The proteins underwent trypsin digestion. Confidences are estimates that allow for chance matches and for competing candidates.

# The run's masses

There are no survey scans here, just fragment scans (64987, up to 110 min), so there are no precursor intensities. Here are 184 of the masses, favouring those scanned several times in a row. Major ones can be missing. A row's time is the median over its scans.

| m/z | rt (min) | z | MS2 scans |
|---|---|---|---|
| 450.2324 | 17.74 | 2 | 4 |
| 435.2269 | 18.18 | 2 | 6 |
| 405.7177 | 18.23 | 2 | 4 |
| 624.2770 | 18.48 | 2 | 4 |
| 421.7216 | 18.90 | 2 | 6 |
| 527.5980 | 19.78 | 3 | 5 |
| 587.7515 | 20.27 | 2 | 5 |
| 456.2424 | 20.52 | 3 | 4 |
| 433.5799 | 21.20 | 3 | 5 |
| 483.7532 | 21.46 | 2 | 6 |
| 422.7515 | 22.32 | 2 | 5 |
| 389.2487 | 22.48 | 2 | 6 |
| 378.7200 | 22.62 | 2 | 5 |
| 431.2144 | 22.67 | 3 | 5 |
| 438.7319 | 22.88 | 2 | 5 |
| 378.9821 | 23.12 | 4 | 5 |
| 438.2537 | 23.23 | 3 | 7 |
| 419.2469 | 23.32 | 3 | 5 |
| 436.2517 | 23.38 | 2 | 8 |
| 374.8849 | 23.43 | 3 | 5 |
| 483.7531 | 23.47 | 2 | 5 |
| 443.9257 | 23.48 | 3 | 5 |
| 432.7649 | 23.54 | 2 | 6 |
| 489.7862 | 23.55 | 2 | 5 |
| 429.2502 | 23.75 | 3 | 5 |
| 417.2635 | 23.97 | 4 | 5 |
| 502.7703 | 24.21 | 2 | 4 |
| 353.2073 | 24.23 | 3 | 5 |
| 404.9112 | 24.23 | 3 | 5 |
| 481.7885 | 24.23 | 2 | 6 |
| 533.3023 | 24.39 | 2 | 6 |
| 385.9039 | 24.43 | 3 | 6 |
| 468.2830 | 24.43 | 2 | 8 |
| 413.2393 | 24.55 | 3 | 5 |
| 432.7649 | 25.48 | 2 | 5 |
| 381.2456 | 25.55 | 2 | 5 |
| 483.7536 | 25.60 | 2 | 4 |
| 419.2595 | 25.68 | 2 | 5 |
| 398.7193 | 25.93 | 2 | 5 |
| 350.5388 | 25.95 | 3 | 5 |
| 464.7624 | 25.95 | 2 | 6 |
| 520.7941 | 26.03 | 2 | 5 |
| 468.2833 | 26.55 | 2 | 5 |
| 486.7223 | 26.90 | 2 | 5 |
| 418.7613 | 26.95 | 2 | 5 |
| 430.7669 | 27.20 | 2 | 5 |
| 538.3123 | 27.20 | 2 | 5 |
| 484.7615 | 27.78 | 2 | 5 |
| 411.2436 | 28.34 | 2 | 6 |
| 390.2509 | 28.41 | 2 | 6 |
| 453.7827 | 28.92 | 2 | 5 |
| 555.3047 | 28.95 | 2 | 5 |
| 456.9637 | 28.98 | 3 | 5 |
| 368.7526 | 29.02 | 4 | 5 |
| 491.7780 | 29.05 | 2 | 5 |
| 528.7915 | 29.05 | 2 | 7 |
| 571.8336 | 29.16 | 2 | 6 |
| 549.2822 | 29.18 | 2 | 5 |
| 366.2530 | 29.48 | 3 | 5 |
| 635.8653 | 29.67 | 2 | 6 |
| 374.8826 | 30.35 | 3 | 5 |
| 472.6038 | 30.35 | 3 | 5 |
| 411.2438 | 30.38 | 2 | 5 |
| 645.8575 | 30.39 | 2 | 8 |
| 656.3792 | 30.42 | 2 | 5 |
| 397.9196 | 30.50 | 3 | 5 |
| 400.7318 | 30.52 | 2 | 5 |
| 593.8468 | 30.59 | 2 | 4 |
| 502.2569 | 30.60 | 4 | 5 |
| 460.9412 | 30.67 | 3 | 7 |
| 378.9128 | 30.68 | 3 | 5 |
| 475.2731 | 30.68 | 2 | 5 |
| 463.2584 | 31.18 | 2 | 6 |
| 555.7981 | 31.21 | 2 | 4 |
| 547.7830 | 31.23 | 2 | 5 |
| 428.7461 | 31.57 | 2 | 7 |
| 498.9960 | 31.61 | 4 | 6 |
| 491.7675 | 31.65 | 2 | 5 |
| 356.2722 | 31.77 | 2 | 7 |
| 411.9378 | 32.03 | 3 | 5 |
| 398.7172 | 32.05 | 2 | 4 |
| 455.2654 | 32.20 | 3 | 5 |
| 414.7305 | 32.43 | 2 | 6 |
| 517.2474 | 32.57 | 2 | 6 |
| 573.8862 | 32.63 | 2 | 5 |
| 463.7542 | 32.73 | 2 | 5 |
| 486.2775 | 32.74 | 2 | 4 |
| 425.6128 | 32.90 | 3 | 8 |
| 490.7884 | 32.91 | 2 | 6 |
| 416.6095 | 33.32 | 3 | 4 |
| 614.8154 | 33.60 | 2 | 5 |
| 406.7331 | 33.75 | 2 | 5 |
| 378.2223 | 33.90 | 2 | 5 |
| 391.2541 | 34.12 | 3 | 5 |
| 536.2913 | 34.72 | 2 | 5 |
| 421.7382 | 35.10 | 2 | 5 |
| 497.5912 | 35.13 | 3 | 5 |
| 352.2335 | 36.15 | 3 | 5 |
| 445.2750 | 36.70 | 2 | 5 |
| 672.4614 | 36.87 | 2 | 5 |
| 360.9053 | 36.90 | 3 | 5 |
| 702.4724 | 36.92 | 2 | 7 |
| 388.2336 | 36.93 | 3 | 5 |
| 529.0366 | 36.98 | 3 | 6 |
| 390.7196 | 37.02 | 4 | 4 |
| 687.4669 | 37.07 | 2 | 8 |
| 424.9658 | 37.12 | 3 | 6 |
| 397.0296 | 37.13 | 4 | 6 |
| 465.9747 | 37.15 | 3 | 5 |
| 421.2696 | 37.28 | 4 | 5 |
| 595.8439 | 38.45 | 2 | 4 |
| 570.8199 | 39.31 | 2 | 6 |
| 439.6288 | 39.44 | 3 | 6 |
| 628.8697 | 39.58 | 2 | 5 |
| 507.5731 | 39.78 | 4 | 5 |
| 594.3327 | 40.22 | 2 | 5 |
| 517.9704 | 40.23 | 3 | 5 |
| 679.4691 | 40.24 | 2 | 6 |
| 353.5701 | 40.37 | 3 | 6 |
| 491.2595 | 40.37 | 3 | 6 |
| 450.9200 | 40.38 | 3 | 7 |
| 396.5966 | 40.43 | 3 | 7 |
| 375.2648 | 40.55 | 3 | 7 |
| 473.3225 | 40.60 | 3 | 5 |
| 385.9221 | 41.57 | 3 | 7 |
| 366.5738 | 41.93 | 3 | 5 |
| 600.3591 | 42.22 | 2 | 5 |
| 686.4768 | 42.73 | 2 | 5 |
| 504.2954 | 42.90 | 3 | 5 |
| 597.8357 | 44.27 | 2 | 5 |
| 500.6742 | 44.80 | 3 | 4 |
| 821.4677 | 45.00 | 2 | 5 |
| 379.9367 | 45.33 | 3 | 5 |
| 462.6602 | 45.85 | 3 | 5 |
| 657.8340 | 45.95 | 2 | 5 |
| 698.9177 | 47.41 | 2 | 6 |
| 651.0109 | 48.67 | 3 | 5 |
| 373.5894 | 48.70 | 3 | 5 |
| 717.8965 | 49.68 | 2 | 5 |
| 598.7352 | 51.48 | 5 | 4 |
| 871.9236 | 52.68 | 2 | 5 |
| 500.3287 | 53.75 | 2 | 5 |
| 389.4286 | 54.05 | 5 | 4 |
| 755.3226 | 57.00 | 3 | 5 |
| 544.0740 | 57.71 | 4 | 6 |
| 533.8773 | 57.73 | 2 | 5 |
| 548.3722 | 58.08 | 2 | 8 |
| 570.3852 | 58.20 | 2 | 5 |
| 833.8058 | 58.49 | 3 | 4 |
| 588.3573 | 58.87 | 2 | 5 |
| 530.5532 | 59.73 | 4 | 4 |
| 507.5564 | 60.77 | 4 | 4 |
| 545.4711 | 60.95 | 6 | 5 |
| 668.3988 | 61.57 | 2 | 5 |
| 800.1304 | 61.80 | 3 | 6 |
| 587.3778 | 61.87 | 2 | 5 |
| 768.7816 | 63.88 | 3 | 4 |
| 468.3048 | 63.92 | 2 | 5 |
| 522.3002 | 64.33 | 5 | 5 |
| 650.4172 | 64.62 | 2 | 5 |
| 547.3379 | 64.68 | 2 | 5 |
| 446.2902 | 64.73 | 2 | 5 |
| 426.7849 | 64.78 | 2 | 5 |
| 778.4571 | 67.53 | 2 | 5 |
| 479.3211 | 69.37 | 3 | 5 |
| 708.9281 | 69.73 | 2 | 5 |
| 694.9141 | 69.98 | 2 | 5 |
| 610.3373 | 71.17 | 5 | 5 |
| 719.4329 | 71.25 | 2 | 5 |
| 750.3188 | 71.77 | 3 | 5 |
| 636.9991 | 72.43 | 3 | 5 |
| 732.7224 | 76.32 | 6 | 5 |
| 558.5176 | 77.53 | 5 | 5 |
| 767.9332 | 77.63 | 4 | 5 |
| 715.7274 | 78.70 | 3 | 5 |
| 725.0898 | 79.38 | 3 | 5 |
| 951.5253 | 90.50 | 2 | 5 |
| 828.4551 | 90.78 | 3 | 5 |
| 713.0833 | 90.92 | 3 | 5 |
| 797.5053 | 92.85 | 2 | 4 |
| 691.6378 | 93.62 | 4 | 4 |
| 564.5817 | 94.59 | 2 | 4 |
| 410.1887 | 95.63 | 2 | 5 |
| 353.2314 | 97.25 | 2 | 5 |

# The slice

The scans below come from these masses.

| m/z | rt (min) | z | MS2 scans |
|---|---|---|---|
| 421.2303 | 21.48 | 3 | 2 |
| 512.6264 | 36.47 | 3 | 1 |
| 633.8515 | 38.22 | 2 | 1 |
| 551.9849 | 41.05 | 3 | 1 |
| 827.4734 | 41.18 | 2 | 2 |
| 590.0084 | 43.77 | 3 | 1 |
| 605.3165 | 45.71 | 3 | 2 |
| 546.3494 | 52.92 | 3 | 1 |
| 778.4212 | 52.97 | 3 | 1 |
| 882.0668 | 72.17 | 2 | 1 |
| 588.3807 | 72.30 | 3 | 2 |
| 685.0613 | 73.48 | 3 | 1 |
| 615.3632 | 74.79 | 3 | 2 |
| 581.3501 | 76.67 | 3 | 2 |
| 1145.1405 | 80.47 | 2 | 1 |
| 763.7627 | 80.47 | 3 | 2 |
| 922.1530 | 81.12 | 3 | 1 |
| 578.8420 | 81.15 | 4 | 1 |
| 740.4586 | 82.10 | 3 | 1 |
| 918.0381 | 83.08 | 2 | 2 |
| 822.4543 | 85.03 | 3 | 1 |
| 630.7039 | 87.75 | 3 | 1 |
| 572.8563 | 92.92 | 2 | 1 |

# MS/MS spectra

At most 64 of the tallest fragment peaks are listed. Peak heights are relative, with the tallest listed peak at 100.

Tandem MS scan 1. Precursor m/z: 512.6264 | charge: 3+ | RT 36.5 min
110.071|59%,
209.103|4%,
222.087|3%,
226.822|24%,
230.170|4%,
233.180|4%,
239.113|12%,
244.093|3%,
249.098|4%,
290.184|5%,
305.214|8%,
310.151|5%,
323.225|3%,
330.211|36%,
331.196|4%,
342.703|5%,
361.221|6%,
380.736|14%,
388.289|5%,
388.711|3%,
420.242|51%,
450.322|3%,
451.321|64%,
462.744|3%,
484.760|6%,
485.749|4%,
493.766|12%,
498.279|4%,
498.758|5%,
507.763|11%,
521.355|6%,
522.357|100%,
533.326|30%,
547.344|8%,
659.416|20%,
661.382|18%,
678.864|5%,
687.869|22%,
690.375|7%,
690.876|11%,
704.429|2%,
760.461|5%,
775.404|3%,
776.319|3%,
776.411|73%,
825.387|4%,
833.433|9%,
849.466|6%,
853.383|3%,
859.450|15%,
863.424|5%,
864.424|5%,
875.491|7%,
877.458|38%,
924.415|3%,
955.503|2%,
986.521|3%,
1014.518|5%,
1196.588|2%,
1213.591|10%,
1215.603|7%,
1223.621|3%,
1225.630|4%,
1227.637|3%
Marked peaks: 451.321 is y1, 522.357 is y2, 659.416 is y3, 330.211 is y3^2+, 760.461 is y4, 380.736 is y4^2+, 875.491 is y5, 420.242 is b1, 533.326 is b2, 661.382 is b3, 776.411 is b4, 877.458 is b5, 1014.518 is b6, 507.763 is b6^2+, 986.521 is y6-17, 493.766 is y6-17^2+, 859.450 is b5-18, 498.758 is b6-18^2+, 849.466 is a5, 209.103 is int(HA), 239.113 is int(TH), 244.093 is int(QD), 310.151 is int(THA), 110.071 is Imm-H, 305.214 is intact tag
Assignment: [TMTpro]-DIQDTHAK[TMTpro]
Probability correct: 99%
Alternatives: none found

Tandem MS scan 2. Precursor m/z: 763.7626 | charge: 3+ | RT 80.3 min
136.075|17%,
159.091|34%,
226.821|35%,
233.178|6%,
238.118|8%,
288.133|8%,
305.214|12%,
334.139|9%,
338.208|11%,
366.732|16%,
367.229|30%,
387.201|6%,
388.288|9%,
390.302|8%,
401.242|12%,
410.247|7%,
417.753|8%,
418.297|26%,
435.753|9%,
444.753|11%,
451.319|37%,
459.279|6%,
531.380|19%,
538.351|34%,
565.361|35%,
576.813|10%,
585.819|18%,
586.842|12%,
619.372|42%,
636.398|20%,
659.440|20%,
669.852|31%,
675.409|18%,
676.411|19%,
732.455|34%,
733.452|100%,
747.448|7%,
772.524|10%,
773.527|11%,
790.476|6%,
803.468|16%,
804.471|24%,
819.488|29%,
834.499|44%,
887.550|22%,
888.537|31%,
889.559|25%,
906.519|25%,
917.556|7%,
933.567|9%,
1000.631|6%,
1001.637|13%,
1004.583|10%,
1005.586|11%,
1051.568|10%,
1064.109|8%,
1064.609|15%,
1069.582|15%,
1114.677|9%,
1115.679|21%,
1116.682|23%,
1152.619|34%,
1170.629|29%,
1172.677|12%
Marked peaks: 451.319 is y1, 565.361 is y2, 636.398 is y3, 733.452 is y4, 367.229 is y4^2+, 834.499 is y5, 417.753 is y5^2+, 933.567 is y6, 619.372 is b3, 732.455 is b4, 819.488 is b5, 906.519 is b6, 1069.582 is b7, 1170.629 is b8, 1051.568 is b7-18, 1152.619 is b8-18, 288.133 is int(TW), 387.201 is int(TWV), 136.075 is Imm-Y, 159.091 is Imm-W, 305.214 is intact tag
Assignment: [TMTpro]-SLNISSYTWVTPANK[TMTpro]
Probability correct: 99%
Alternatives: none found
Further peaks fit a co-eluting peptide: [TMTpro]-IIQIDINPASIGAHSK[TMTpro]/3 at m/z 762.45, with 531.380 is b2, 538.351 is y2, 659.440 is b3, 675.409 is y3, 772.524 is b4, 803.468 is y5, 887.550 is b5, 1000.631 is b6, 1114.677 is b7

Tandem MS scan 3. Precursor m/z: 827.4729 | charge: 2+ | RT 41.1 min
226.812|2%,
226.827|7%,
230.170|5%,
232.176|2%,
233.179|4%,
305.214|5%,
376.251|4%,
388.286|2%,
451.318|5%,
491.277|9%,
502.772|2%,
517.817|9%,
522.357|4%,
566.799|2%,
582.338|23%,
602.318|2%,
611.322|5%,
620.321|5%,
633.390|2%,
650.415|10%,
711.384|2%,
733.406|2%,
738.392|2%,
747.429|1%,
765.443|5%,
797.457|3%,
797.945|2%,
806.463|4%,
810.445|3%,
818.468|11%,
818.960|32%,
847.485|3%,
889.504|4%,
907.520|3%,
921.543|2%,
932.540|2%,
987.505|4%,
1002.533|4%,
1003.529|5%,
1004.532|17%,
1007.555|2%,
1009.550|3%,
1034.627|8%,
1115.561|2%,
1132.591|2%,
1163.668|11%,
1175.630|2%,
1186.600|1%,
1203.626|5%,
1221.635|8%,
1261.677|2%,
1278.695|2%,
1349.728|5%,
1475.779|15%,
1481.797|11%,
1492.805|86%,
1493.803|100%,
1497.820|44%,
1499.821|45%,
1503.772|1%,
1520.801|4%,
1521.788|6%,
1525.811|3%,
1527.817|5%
Marked peaks: 451.318 is y1, 522.357 is y2, 650.415 is y3, 765.443 is y4, 921.543 is y5, 1034.627 is y6, 517.817 is y6^2+, 1163.668 is y7, 582.338 is y7^2+, 1278.695 is y8, 376.251 is b1, 491.277 is b2, 620.321 is b3, 733.406 is b4, 889.504 is b5, 1004.532 is b6, 502.772 is b6^2+, 1132.591 is b7, 566.799 is b7^2+, 1203.626 is b8, 602.318 is b8^2+, 633.390 is y3-17, 747.429 is y4-18, 1261.677 is y8-17, 987.505 is b6-17, 1115.561 is b7-17, 1186.600 is b8-17, 1175.630 is a8, 818.468 is parent-18^2+, 818.960 is parent-17^2+, 305.214 is intact tag
Assignment: [TMTpro]-ADELRDQAK[TMTpro]
Probability correct: 99%
Alternatives: none found

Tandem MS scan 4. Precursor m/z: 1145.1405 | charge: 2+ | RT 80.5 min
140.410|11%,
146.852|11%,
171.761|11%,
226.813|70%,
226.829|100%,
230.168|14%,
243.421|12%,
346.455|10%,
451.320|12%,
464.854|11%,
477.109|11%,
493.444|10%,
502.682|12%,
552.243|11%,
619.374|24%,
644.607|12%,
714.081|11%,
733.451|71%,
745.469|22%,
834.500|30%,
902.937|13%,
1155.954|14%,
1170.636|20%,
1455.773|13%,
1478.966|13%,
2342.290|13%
Same neutral mass as scan 2, at another charge and at about the same time. The peaks in common include that scan's b3, b8, y1, y4 and y5.
Marked peaks: 451.320 is y1, 733.451 is y4, 834.500 is y5, 619.374 is b3, 1170.636 is b8, 1455.773 is b10
Assignment: [TMTpro]-SLNISSYTWVTPANK[TMTpro]
Probability correct: 90%
Alternatives: none found

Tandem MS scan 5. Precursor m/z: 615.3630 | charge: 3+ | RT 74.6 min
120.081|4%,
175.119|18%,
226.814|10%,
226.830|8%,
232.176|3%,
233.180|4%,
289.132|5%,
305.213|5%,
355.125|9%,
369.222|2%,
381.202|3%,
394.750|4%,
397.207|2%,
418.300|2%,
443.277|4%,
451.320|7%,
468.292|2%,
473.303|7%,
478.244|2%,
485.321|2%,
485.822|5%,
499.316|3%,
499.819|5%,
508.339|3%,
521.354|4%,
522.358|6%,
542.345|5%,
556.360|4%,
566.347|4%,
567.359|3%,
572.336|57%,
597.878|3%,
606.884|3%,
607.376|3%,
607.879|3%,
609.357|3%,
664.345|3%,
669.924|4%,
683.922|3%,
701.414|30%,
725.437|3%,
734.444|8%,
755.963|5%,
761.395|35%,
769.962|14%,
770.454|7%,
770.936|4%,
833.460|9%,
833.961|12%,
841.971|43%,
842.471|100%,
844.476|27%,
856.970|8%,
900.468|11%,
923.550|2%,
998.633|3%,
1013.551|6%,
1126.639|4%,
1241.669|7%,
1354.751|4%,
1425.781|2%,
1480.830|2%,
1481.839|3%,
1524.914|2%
Marked peaks: 175.119 is y1, 478.244 is y4, 664.345 is y6, 761.395 is y7, 381.202 is y7^2+, 572.336 is y10^2+, 473.303 is b2, 701.414 is b4, 542.345 is b7^2+, 683.922 is b10^2+, 734.444 is b11^2+, 769.962 is b12^2+, 289.132 is y2-17, 900.468 is y8-17, 1013.551 is y9-17, 1126.639 is y10-17, 1241.669 is y11-17, 1354.751 is y12-17, 1425.781 is y13-17, 725.437 is b11-18^2+, 609.357 is parent-18^3+, 305.213 is intact tag
Assignment: [TMTpro]-PALDLIRPSVTAMR
Probability correct: 99%
Alternatives: none found

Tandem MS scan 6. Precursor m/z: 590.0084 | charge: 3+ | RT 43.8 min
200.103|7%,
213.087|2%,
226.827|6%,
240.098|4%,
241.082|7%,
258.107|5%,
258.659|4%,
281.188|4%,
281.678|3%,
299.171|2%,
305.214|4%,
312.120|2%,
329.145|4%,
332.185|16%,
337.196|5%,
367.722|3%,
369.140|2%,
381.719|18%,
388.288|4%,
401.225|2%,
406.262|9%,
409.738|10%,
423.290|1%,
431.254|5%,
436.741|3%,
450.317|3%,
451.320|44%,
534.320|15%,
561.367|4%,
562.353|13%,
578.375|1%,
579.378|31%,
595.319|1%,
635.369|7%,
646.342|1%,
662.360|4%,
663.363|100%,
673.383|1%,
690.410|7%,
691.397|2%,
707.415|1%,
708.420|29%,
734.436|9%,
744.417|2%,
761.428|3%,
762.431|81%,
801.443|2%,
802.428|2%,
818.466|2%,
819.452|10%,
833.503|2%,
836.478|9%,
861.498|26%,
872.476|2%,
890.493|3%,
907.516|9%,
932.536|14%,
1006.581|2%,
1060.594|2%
Marked peaks: 451.320 is y1, 579.378 is y2, 708.420 is y3, 836.478 is y4, 907.516 is y5, 1006.581 is y6, 406.262 is b1, 534.320 is b2, 663.363 is b3, 762.431 is b4, 861.498 is b5, 932.536 is b6, 1060.594 is b7, 561.367 is y2-18, 562.353 is y2-17, 281.678 is y2-17^2+, 690.410 is y3-18, 691.397 is y3-17, 818.466 is y4-18, 819.452 is y4-17, 409.738 is y4-18^2+, 890.493 is y5-17, 646.342 is b3-17, 744.417 is b4-18, 635.369 is a3, 734.436 is a4, 833.503 is a5, 200.103 is int(AQ), 240.098 is int(QE-18), 258.107 is int(QE), 299.171 is int(VAQ), 329.145 is int(AQE), 305.214 is intact tag
Assignment: [TMTpro]-TQEVVAQEQK[TMTpro]
Probability correct: 99%
Alternatives: none found

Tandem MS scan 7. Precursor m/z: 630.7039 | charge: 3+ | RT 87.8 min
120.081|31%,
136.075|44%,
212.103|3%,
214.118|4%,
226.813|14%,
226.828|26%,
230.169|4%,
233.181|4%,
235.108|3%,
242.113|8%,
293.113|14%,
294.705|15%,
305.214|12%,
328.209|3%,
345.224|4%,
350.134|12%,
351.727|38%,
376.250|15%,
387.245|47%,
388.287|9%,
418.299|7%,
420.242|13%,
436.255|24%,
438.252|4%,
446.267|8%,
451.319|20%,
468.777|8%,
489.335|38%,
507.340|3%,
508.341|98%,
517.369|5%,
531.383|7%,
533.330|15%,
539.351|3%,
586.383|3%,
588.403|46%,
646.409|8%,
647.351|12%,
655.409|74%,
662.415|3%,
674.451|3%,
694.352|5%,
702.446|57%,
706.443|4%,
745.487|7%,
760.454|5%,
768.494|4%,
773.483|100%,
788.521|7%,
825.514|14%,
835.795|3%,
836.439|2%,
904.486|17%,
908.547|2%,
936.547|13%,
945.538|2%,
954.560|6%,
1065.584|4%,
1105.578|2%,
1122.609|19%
Marked peaks: 451.319 is y1, 508.341 is y2, 655.409 is y3, 328.209 is y3^2+, 768.494 is y4, 825.514 is y5, 954.560 is y6, 376.250 is b1, 489.335 is b2, 588.403 is b3, 702.446 is b4, 773.483 is b5, 936.547 is b6, 1065.584 is b7, 1122.609 is b8, 468.777 is y6-18^2+, 1105.578 is b8-17, 674.451 is a4, 745.487 is a5, 908.547 is a6, 214.118 is int(VN), 235.108 is int(AY), 293.113 is int(YE), 350.134 is int(YEG), 120.081 is Imm-F, 136.075 is Imm-Y, 305.214 is intact tag
Assignment: [TMTpro]-ALVNAYEGLFGK[TMTpro]
Probability correct: 99%
Alternatives: none found

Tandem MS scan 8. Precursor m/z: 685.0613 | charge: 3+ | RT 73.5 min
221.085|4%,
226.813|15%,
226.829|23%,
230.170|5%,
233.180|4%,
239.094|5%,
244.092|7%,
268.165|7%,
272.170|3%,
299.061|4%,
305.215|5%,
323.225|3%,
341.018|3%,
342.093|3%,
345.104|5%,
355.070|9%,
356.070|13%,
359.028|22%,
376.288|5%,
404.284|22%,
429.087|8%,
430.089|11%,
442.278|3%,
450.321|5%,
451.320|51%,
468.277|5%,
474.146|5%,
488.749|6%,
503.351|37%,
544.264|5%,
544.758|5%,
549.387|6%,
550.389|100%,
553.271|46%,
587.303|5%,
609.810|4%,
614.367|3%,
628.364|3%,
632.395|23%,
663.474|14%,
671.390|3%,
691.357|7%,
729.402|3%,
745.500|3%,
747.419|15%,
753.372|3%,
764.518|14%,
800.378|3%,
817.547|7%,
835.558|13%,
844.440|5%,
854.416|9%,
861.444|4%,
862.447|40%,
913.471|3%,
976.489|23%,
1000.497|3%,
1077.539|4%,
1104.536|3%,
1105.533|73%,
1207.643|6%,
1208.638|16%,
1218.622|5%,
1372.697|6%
Marked peaks: 451.320 is y1, 550.389 is y2, 663.474 is y3, 764.518 is y4, 835.558 is y5, 404.284 is b1, 503.351 is b2, 632.395 is b3, 747.419 is b4, 862.447 is b5, 976.489 is b6, 1105.533 is b7, 1218.622 is b8, 817.547 is y5-18, 844.440 is b5-18, 1372.697 is b10-18, 376.288 is a1, 1077.539 is a7, 244.092 is int(NE), 345.104 is int(DDN), 474.146 is int(EDDN), 305.215 is intact tag
Assignment: [TMTpro]-VVEDDNEIATIVK[TMTpro]
Probability correct: 99%
Alternatives: none found

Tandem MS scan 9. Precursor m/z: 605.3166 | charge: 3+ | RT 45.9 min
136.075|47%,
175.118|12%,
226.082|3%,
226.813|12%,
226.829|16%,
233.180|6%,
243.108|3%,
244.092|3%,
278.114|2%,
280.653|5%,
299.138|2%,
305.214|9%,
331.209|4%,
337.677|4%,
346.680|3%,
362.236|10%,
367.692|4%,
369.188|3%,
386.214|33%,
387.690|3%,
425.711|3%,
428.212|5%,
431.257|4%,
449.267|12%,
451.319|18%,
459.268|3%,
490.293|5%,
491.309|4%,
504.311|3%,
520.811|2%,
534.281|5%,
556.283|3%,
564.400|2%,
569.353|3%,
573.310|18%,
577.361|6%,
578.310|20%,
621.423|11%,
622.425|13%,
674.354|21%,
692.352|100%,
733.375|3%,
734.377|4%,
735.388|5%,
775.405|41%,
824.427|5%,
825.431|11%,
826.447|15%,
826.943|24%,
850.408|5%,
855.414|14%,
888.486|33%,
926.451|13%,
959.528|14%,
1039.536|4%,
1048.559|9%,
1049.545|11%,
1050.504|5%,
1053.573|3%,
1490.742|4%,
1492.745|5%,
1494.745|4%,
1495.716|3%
Marked peaks: 175.118 is y1, 331.209 is y3, 459.268 is y4, 573.310 is y5, 674.354 is y6, 775.405 is y7, 888.486 is y8, 959.528 is y9, 362.236 is b1, 449.267 is b2, 578.310 is b3, 692.352 is b4, 855.414 is b5, 926.451 is b6, 1039.536 is b7, 556.283 is y5-17, 431.257 is b2-18, 226.082 is int(EN-18), 243.108 is int(NQ), 244.092 is int(EN), 278.114 is int(NY), 136.075 is Imm-Y, 305.214 is intact tag
Assignment: [TMTpro]-GSENYALTTNQGVR
Probability correct: 99%
Alternatives: none found

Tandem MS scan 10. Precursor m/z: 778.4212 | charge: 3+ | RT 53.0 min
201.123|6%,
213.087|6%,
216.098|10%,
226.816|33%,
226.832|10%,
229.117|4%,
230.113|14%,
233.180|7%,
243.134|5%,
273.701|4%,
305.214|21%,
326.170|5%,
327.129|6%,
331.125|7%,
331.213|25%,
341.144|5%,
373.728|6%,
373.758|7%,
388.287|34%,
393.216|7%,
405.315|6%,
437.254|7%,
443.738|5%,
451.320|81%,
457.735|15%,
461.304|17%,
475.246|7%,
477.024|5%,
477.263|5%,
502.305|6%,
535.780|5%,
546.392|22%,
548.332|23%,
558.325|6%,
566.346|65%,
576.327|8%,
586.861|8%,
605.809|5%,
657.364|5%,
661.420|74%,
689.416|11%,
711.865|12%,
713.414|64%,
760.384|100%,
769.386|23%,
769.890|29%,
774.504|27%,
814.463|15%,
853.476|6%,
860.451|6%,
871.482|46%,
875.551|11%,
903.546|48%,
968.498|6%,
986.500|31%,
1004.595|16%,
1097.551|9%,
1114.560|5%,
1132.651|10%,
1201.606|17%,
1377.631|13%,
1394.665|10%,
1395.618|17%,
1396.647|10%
Marked peaks: 451.320 is y1, 566.346 is y2, 713.414 is y3, 814.463 is y4, 871.482 is y5, 1114.560 is y7, 1201.606 is y8, 546.392 is b2, 273.701 is b2^2+, 661.420 is b3, 331.213 is b3^2+, 774.504 is b4, 903.546 is b5, 1004.595 is b6, 1132.651 is b7, 548.332 is y2-18, 853.476 is y5-18, 968.498 is y6-18, 1097.551 is y7-17, 875.551 is a5, 201.123 is int(DL-28), 216.098 is int(QS), 229.117 is int(DL), 230.113 is int(TQ), 243.134 is int(LE), 331.125 is int(SQD), 305.214 is intact tag
Assignment: LK[TMTpro]DLETQSQDGTFDK[TMTpro]
Probability correct: 99%
Alternatives: none found

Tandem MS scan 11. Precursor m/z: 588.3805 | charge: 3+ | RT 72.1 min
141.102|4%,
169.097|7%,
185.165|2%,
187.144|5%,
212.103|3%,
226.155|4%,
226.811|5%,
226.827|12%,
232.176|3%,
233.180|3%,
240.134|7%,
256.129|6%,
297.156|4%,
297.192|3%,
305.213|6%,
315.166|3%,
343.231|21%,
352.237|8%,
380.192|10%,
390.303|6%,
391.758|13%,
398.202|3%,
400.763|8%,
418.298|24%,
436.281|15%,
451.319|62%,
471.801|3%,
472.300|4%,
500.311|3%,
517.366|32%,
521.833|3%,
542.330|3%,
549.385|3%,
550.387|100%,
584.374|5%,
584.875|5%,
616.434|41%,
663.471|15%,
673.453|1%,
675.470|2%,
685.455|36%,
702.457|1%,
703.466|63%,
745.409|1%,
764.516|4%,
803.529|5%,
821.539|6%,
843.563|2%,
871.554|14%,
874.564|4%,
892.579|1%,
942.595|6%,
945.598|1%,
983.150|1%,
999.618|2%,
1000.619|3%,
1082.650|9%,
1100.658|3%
Marked peaks: 451.319 is y1, 550.387 is y2, 663.471 is y3, 764.516 is y4, 821.539 is y5, 892.579 is y6, 418.298 is b1, 517.366 is b2, 616.434 is b3, 703.466 is b4, 871.554 is b6, 942.595 is b7, 999.618 is b8, 1100.658 is b9, 803.529 is y5-18, 874.564 is y6-18, 945.598 is y7-18, 521.833 is y8-18^2+, 685.455 is b4-18, 1082.650 is b9-18, 390.303 is a1, 675.470 is a4, 843.563 is a6, 141.102 is int(PA-28), 169.097 is int(PA), 240.134 is int(PAA), 256.129 is int(SPA), 297.156 is int(PAAG), 398.202 is int(PAAGT), 305.213 is intact tag
Assignment: [TMTpro]-IVVSPAAGTIVK[TMTpro]
Probability correct: 99%
Alternatives: none found

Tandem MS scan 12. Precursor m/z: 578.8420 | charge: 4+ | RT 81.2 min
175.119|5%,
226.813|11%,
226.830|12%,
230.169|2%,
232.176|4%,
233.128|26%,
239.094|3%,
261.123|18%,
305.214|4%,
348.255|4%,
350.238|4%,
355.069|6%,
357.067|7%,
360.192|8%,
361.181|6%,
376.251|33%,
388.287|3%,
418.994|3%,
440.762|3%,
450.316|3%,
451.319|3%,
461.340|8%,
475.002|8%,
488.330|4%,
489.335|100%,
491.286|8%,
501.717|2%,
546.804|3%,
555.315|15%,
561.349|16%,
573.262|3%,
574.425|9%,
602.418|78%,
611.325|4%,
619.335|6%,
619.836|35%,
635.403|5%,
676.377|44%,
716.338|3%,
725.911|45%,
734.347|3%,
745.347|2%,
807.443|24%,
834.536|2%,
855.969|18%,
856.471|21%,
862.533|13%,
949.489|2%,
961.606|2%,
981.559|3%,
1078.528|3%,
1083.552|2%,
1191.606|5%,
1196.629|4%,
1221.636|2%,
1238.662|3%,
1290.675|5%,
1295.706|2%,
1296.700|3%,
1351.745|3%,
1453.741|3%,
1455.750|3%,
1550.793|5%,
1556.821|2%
Marked peaks: 175.119 is y1, 361.181 is y3, 440.762 is y5^2+, 981.559 is y6, 491.286 is y6^2+, 555.315 is y7^2+, 1238.662 is y8, 619.836 is y8^2+, 1351.745 is y9, 676.377 is y9^2+, 725.911 is y10^2+, 807.443 is y11^2+, 855.969 is y12^2+, 376.251 is b1, 489.335 is b2, 602.418 is b3, 862.533 is b5, 961.606 is b6, 546.804 is y7-17^2+, 1221.636 is y8-17, 611.325 is y8-17^2+, 348.255 is a1, 461.340 is a2, 574.425 is a3, 834.536 is a5, 233.128 is int(PY-28), 261.123 is int(PY), 360.192 is int(PYV), 305.214 is intact tag, 856.471 is y12^2+ isotope
Assignment: [TMTpro]-ALIPYVIEQTSK[TMTpro]GER
Probability correct: 99%
Alternatives: none found

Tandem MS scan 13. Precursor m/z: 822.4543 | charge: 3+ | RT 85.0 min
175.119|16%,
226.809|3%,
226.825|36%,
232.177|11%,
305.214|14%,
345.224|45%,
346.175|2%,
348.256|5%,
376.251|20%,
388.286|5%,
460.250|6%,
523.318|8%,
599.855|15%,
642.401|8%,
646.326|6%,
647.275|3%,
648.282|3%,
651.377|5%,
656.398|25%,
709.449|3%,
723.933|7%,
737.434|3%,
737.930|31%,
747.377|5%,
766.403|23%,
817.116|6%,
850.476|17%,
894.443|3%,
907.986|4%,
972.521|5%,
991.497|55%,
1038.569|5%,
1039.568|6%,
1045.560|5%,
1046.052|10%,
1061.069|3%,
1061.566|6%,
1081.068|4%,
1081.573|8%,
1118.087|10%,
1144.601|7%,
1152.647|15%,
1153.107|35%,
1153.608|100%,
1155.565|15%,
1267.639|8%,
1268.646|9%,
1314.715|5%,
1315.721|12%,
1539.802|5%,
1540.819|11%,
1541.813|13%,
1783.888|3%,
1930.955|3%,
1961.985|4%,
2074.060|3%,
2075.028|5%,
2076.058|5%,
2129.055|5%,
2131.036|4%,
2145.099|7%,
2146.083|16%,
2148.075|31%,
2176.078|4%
Marked peaks: 175.119 is y1, 345.224 is y3, 460.250 is y4, 646.326 is y5, 747.377 is y6, 894.443 is y7, 991.497 is y8, 1267.639 is y10, 850.476 is y11^2+, 907.986 is y12^2+, 1045.560 is y14^2+, 376.251 is b1, 523.318 is b2, 651.377 is b3, 766.403 is b4, 599.855 is b5^2+, 656.398 is b6^2+, 737.930 is b7^2+, 1061.069 is b12^2+, 348.256 is a1, 346.175 is int(PFT), 305.214 is intact tag, 1061.566 is b12^2+ isotope, 1268.646 is y10 isotope
Assignment: [TMTpro]-AFQDK[TMTpro]LYPFTWDAVR
Probability correct: 99%
Alternatives: none found

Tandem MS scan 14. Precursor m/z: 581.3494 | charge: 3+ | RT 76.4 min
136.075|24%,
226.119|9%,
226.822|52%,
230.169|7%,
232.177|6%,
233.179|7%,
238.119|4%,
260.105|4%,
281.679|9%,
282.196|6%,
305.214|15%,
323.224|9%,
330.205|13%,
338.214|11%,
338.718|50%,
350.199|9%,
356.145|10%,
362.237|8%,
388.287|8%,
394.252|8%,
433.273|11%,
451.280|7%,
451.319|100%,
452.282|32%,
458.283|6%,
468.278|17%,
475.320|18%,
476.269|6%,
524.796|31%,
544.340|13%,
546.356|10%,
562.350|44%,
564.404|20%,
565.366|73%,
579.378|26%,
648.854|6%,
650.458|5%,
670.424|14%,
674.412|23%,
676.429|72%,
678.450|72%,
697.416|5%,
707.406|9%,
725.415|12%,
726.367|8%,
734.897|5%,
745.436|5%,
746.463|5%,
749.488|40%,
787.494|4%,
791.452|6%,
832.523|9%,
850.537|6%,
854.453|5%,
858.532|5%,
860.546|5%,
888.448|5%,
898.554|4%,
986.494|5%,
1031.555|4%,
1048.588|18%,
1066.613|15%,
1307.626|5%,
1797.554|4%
Marked peaks: 451.319 is y1, 579.378 is y2, 676.429 is y3, 338.718 is y3^2+, 791.452 is y4, 452.282 is b1, 565.366 is b2, 678.450 is b3, 749.488 is b4, 850.537 is b5, 1066.613 is b7, 562.350 is y2-17, 281.679 is y2-17^2+, 330.205 is y3-17^2+, 832.523 is b5-18, 650.458 is a3, 226.119 is int(PQ), 305.214 is intact tag
Assignment: [TMTpro]-FLLATTDPQK[TMTpro]
Probability correct: 99%
Alternatives: none found

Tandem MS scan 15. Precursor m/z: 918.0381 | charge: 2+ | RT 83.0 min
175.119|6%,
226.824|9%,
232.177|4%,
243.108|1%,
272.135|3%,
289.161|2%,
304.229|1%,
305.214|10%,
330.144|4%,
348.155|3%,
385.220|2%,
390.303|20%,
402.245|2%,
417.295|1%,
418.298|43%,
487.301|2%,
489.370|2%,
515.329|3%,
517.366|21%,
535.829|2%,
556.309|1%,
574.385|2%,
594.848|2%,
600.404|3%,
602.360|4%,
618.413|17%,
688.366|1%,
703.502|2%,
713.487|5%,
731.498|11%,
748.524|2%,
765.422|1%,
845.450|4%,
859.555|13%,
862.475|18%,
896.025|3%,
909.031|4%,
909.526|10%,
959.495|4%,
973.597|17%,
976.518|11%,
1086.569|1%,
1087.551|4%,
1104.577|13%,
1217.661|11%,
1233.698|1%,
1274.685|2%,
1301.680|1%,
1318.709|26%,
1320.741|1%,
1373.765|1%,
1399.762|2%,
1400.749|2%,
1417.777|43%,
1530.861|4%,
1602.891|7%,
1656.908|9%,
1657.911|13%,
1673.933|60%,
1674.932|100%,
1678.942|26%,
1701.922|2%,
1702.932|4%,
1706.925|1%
Marked peaks: 175.119 is y1, 289.161 is y2, 402.245 is y3, 515.329 is y4, 602.360 is y5, 765.422 is y6, 862.475 is y7, 976.518 is y8, 1104.577 is y9, 1217.661 is y10, 1318.709 is y11, 1417.777 is y12, 418.298 is b1, 517.366 is b2, 618.413 is b3, 731.498 is b4, 859.555 is b5, 973.597 is b6, 1320.741 is b9, 272.135 is y2-17, 385.220 is y3-17, 845.450 is y7-17, 959.495 is y8-17, 1086.569 is y9-18, 1087.551 is y9-17, 1301.680 is y11-17, 1399.762 is y12-18, 1400.749 is y12-17, 600.404 is b3-18, 713.487 is b4-18, 390.303 is a1, 489.370 is a2, 703.502 is a4, 909.031 is parent-18^2+, 909.526 is parent-17^2+, 243.108 is int(QN), 330.144 is int(PYS-18), 348.155 is int(PYS), 688.366 is int(PYSLLN), 305.214 is intact tag
Assignment: [TMTpro]-IVTIQNPYSLLNR
Probability correct: 99%
Alternatives: none found

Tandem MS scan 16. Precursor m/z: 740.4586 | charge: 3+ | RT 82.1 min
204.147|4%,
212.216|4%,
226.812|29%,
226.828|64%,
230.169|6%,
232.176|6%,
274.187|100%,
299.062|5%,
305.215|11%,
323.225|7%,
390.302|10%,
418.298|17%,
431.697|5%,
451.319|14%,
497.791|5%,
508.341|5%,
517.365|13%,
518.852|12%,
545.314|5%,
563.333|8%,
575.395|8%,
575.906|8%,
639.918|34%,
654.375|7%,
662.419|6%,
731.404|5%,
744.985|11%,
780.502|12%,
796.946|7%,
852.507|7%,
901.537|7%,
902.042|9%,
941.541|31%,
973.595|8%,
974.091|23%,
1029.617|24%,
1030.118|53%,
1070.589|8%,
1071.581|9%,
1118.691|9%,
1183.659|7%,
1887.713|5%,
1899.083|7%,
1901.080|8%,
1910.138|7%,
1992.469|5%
Marked peaks: 274.187 is y2, 731.404 is y7, 941.541 is y9, 1070.589 is y10, 1183.659 is y11, 901.537 is y14^2+, 418.298 is b1, 517.365 is b2, 518.852 is b4^2+, 575.395 is b5^2+, 639.918 is b6^2+, 744.985 is b8^2+, 780.502 is b9^2+, 973.595 is b13^2+, 390.302 is a1, 305.215 is intact tag, 902.042 is y14^2+ isotope
Assignment: [TMTpro]-LVSK[TMTpro]LEPLAVTADVR
Probability correct: 99%
Alternatives: none found

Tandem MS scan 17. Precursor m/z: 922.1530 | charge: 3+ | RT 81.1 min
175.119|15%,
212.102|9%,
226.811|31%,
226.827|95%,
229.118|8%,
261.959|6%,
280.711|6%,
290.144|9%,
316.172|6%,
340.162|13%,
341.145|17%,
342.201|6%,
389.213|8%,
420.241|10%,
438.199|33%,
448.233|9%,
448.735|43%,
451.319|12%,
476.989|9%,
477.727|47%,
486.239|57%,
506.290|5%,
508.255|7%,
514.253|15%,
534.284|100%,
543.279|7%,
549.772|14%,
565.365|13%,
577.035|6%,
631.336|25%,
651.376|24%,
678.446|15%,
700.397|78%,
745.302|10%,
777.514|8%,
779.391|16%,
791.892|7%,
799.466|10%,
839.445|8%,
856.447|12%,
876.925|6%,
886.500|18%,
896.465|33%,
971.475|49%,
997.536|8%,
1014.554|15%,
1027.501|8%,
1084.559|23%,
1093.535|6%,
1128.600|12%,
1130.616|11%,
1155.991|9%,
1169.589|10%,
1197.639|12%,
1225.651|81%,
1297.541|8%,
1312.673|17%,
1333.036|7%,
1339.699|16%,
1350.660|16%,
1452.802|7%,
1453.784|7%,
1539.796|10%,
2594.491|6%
Marked peaks: 175.119 is y1, 290.144 is y2, 389.213 is y3, 700.397 is y6, 799.466 is y7, 886.500 is y8, 1014.554 is y9, 1128.600 is y10, 1225.651 is y11, 1339.699 is y12, 420.241 is b1, 534.284 is b2, 631.336 is b3, 856.447 is b5, 971.475 is b6, 1084.559 is b7, 1197.639 is b8, 1312.673 is b9, 1539.796 is b11, 997.536 is y9-17, 506.290 is a2, 212.102 is int(NP), 229.118 is int(DL), 340.162 is int(PNQ), 341.145 is int(PQD), 342.201 is int(DLI), 438.199 is int(PPQD)
Assignment: [TMTpro]-DNPPQDLIDLNPNQSVPTLVDR
Probability correct: 99%
Alternatives: none found
Further peaks fit a co-eluting peptide: [TMTpro]-GAFAMGGMAAFIPSK[TMTpro]DEEHNNQVLNK[TMTpro]/4 at m/z 922.99, with 451.319 is y1, 565.365 is y2, 651.376 is b4, 678.446 is y3, 777.514 is y4, 839.445 is b6, 896.465 is b7, 1027.501 is b8

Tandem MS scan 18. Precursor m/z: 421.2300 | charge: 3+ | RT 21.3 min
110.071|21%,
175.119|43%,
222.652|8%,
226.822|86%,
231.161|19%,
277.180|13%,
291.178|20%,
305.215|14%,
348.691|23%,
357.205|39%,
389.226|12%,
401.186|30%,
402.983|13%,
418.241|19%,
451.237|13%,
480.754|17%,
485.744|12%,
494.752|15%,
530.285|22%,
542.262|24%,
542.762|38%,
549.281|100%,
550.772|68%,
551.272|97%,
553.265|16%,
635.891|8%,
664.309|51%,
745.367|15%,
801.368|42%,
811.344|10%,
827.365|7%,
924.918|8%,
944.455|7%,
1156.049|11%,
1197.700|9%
Marked peaks: 175.119 is y1, 418.241 is y4, 549.281 is y5, 664.309 is y6, 801.368 is y7, 401.186 is y7^2+, 231.161 is b1^2+, 357.205 is b3^2+, 451.237 is b5^2+, 494.752 is b6^2+, 291.178 is b2-17^2+, 348.691 is b3-17^2+, 485.744 is b6-18^2+, 110.071 is Imm-H, 305.215 is intact tag
Assignment: [TMTpro]-RHDMGSVR
Probability correct: 99%
Alternatives: none found

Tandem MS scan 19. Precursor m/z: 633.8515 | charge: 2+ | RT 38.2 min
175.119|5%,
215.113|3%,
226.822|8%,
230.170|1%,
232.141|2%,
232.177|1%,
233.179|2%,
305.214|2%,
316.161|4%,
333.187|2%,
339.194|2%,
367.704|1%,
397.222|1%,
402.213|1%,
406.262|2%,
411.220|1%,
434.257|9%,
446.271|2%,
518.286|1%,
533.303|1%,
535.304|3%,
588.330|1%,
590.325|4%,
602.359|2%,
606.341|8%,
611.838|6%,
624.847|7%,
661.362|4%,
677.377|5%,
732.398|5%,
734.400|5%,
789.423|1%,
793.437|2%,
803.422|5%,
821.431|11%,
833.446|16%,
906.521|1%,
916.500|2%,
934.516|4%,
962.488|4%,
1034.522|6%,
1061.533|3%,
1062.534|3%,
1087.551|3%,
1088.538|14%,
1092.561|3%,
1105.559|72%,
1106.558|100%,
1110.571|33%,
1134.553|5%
Marked peaks: 175.119 is y1, 232.141 is y2, 333.187 is y3, 446.271 is y4, 533.303 is y5, 590.325 is y6, 661.362 is y7, 732.398 is y8, 833.446 is y9, 434.257 is b1, 535.304 is b2, 606.341 is b3, 677.377 is b4, 734.400 is b5, 821.431 is b6, 934.516 is b7, 215.113 is y2-17, 316.161 is y3-17, 588.330 is b3-18, 803.422 is b6-18, 916.500 is b7-18, 406.262 is a1, 793.437 is a6, 906.521 is a7, 624.847 is parent-18^2+, 305.214 is intact tag
Assignment: [TMTpro]-ETAAGSLTGR
Probability correct: 99%
Alternatives: none found

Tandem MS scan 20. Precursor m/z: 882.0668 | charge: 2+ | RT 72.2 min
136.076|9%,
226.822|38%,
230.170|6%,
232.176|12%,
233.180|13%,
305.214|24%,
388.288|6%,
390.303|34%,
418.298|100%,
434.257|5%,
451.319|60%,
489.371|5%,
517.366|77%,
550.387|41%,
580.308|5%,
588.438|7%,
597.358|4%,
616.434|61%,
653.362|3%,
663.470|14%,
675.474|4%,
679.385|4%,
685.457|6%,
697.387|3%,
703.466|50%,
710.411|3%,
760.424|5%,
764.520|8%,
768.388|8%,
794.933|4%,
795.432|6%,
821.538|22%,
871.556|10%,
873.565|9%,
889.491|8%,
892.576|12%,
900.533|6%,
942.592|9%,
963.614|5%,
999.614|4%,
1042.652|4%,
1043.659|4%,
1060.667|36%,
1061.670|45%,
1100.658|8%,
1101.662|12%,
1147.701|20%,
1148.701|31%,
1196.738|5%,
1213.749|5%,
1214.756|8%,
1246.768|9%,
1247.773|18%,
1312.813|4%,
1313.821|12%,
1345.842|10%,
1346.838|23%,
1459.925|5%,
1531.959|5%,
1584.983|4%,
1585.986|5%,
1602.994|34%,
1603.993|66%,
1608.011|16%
Same neutral mass as scan 11, in a different charge state and at about the same time. The peaks in common include scan 11's b8, b9, y1, y2, y3, y4, y5 and y6.
Marked peaks: 451.319 is y1, 550.387 is y2, 663.470 is y3, 764.520 is y4, 821.538 is y5, 892.576 is y6, 963.614 is y7, 1060.667 is y8, 1147.701 is y9, 1246.768 is y10, 1345.842 is y11, 418.298 is b1, 517.366 is b2, 616.434 is b3, 703.466 is b4, 871.556 is b6, 942.592 is b7, 999.614 is b8, 1100.658 is b9, 1213.749 is b10, 1312.813 is b11, 1042.652 is y8-18, 685.457 is b4-18, 390.303 is a1, 489.371 is a2, 588.438 is a3, 675.474 is a4, 305.214 is intact tag, 1043.659 is y8-18 isotope, 1061.670 is y8 isotope
Assignment: [TMTpro]-IVVSPAAGTIVK[TMTpro]
Probability correct: 99%
Alternatives: none found

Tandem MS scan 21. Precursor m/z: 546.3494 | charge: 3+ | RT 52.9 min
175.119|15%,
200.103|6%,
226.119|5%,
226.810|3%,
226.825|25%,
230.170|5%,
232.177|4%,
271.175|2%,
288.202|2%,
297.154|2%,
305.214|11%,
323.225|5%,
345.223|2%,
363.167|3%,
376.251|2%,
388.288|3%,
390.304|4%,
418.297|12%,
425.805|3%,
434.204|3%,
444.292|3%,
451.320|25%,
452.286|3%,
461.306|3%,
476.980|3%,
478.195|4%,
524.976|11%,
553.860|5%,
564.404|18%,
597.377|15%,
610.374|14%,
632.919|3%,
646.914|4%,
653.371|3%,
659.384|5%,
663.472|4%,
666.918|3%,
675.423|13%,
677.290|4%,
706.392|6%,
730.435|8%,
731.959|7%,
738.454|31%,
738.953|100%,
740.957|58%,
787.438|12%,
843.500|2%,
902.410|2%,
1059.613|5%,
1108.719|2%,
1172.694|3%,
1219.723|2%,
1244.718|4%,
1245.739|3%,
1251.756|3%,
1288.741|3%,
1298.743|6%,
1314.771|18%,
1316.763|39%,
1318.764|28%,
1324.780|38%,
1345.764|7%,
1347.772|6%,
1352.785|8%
Marked peaks: 175.119 is y1, 288.202 is y2, 345.223 is y3, 444.292 is y4, 659.384 is y7, 787.438 is y9, 1219.723 is y10, 610.374 is y10^2+, 418.297 is b1, 425.805 is b2^2+, 553.860 is b6^2+, 597.377 is b7^2+, 646.914 is b8^2+, 675.423 is b9^2+, 731.959 is b10^2+, 271.175 is y2-17, 666.918 is b9-17^2+, 390.304 is a1, 305.214 is intact tag
Assignment: [TMTpro]-IK[TMTpro]GAAGSVGLR
Probability correct: 99%
Alternatives: none found

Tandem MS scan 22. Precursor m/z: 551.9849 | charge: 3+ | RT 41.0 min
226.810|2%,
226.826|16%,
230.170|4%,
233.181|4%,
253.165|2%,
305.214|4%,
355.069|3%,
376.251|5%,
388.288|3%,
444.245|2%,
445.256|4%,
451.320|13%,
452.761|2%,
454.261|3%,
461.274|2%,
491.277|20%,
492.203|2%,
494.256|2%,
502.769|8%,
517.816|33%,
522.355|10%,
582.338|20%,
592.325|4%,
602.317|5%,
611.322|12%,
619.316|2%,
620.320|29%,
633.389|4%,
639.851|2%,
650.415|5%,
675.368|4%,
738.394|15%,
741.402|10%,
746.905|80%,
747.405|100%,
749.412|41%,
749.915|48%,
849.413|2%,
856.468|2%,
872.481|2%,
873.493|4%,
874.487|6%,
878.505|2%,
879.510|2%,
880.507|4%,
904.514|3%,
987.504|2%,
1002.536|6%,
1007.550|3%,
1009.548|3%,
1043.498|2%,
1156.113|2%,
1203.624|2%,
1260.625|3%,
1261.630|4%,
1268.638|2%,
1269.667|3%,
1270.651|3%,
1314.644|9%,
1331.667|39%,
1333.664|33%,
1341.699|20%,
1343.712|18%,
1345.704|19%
Same neutral mass as scan 3, at another charge and at about the same time. Shared peaks include scan 3's b6^2+, b8, b8^2+, y1, y2, y3, y6^2+ and y7^2+.
Marked peaks: 451.320 is y1, 522.355 is y2, 650.415 is y3, 461.274 is y5^2+, 517.816 is y6^2+, 582.338 is y7^2+, 639.851 is y8^2+, 376.251 is b1, 491.277 is b2, 620.320 is b3, 445.256 is b5^2+, 502.769 is b6^2+, 1203.624 is b8, 602.317 is b8^2+, 253.165 is y2-17^2+, 633.389 is y3-17, 904.514 is y5-17, 452.761 is y5-17^2+, 872.481 is b5-17, 987.504 is b6-17, 494.256 is b6-17^2+, 592.325 is a3, 305.214 is intact tag
Assignment: [TMTpro]-ADELRDQAK[TMTpro]
Probability correct: 99%
Alternatives: none found

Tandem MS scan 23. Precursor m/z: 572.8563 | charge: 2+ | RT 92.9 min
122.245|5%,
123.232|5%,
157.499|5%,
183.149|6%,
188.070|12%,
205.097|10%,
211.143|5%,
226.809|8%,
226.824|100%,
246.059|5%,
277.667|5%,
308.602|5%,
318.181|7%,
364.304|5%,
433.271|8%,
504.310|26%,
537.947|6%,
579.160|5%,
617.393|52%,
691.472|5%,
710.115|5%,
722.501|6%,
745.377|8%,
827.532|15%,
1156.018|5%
Marked peaks: 205.097 is y1, 318.181 is y2, 433.271 is b1, 504.310 is b2, 617.393 is b3, 827.532 is b5
Assignment: [TMTpro]-QALPLLW
Probability correct: 98%
Alternatives: none found

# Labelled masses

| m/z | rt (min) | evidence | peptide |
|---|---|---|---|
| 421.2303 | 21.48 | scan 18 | [TMTpro]-RHDMGSVR |
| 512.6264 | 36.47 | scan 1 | [TMTpro]-DIQDTHAK[TMTpro] |
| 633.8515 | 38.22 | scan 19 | [TMTpro]-ETAAGSLTGR |
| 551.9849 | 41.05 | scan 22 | [TMTpro]-ADELRDQAK[TMTpro] |
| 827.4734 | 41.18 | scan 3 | [TMTpro]-ADELRDQAK[TMTpro] |
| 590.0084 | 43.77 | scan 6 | [TMTpro]-TQEVVAQEQK[TMTpro] |
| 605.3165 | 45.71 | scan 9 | [TMTpro]-GSENYALTTNQGVR |
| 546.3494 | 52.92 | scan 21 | [TMTpro]-IK[TMTpro]GAAGSVGLR |
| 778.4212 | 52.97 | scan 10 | LK[TMTpro]DLETQSQDGTFDK[TMTpro] |
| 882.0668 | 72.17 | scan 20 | [TMTpro]-IVVSPAAGTIVK[TMTpro] |
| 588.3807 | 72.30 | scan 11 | [TMTpro]-IVVSPAAGTIVK[TMTpro] |
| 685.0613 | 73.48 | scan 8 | [TMTpro]-VVEDDNEIATIVK[TMTpro] |
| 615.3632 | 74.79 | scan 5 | [TMTpro]-PALDLIRPSVTAMR |
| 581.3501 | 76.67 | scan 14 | [TMTpro]-FLLATTDPQK[TMTpro] |
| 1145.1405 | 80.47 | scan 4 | [TMTpro]-SLNISSYTWVTPANK[TMTpro] |
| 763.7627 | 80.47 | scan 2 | [TMTpro]-SLNISSYTWVTPANK[TMTpro] |
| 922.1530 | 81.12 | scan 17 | [TMTpro]-DNPPQDLIDLNPNQSVPTLVDR |
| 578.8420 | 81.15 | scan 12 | [TMTpro]-ALIPYVIEQTSK[TMTpro]GER |
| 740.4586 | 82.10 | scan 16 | [TMTpro]-LVSK[TMTpro]LEPLAVTADVR |
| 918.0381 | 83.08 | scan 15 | [TMTpro]-IVTIQNPYSLLNR |
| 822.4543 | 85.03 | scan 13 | [TMTpro]-AFQDK[TMTpro]LYPFTWDAVR |
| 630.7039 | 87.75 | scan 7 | [TMTpro]-ALVNAYEGLFGK[TMTpro] |
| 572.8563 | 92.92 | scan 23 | [TMTpro]-QALPLLW |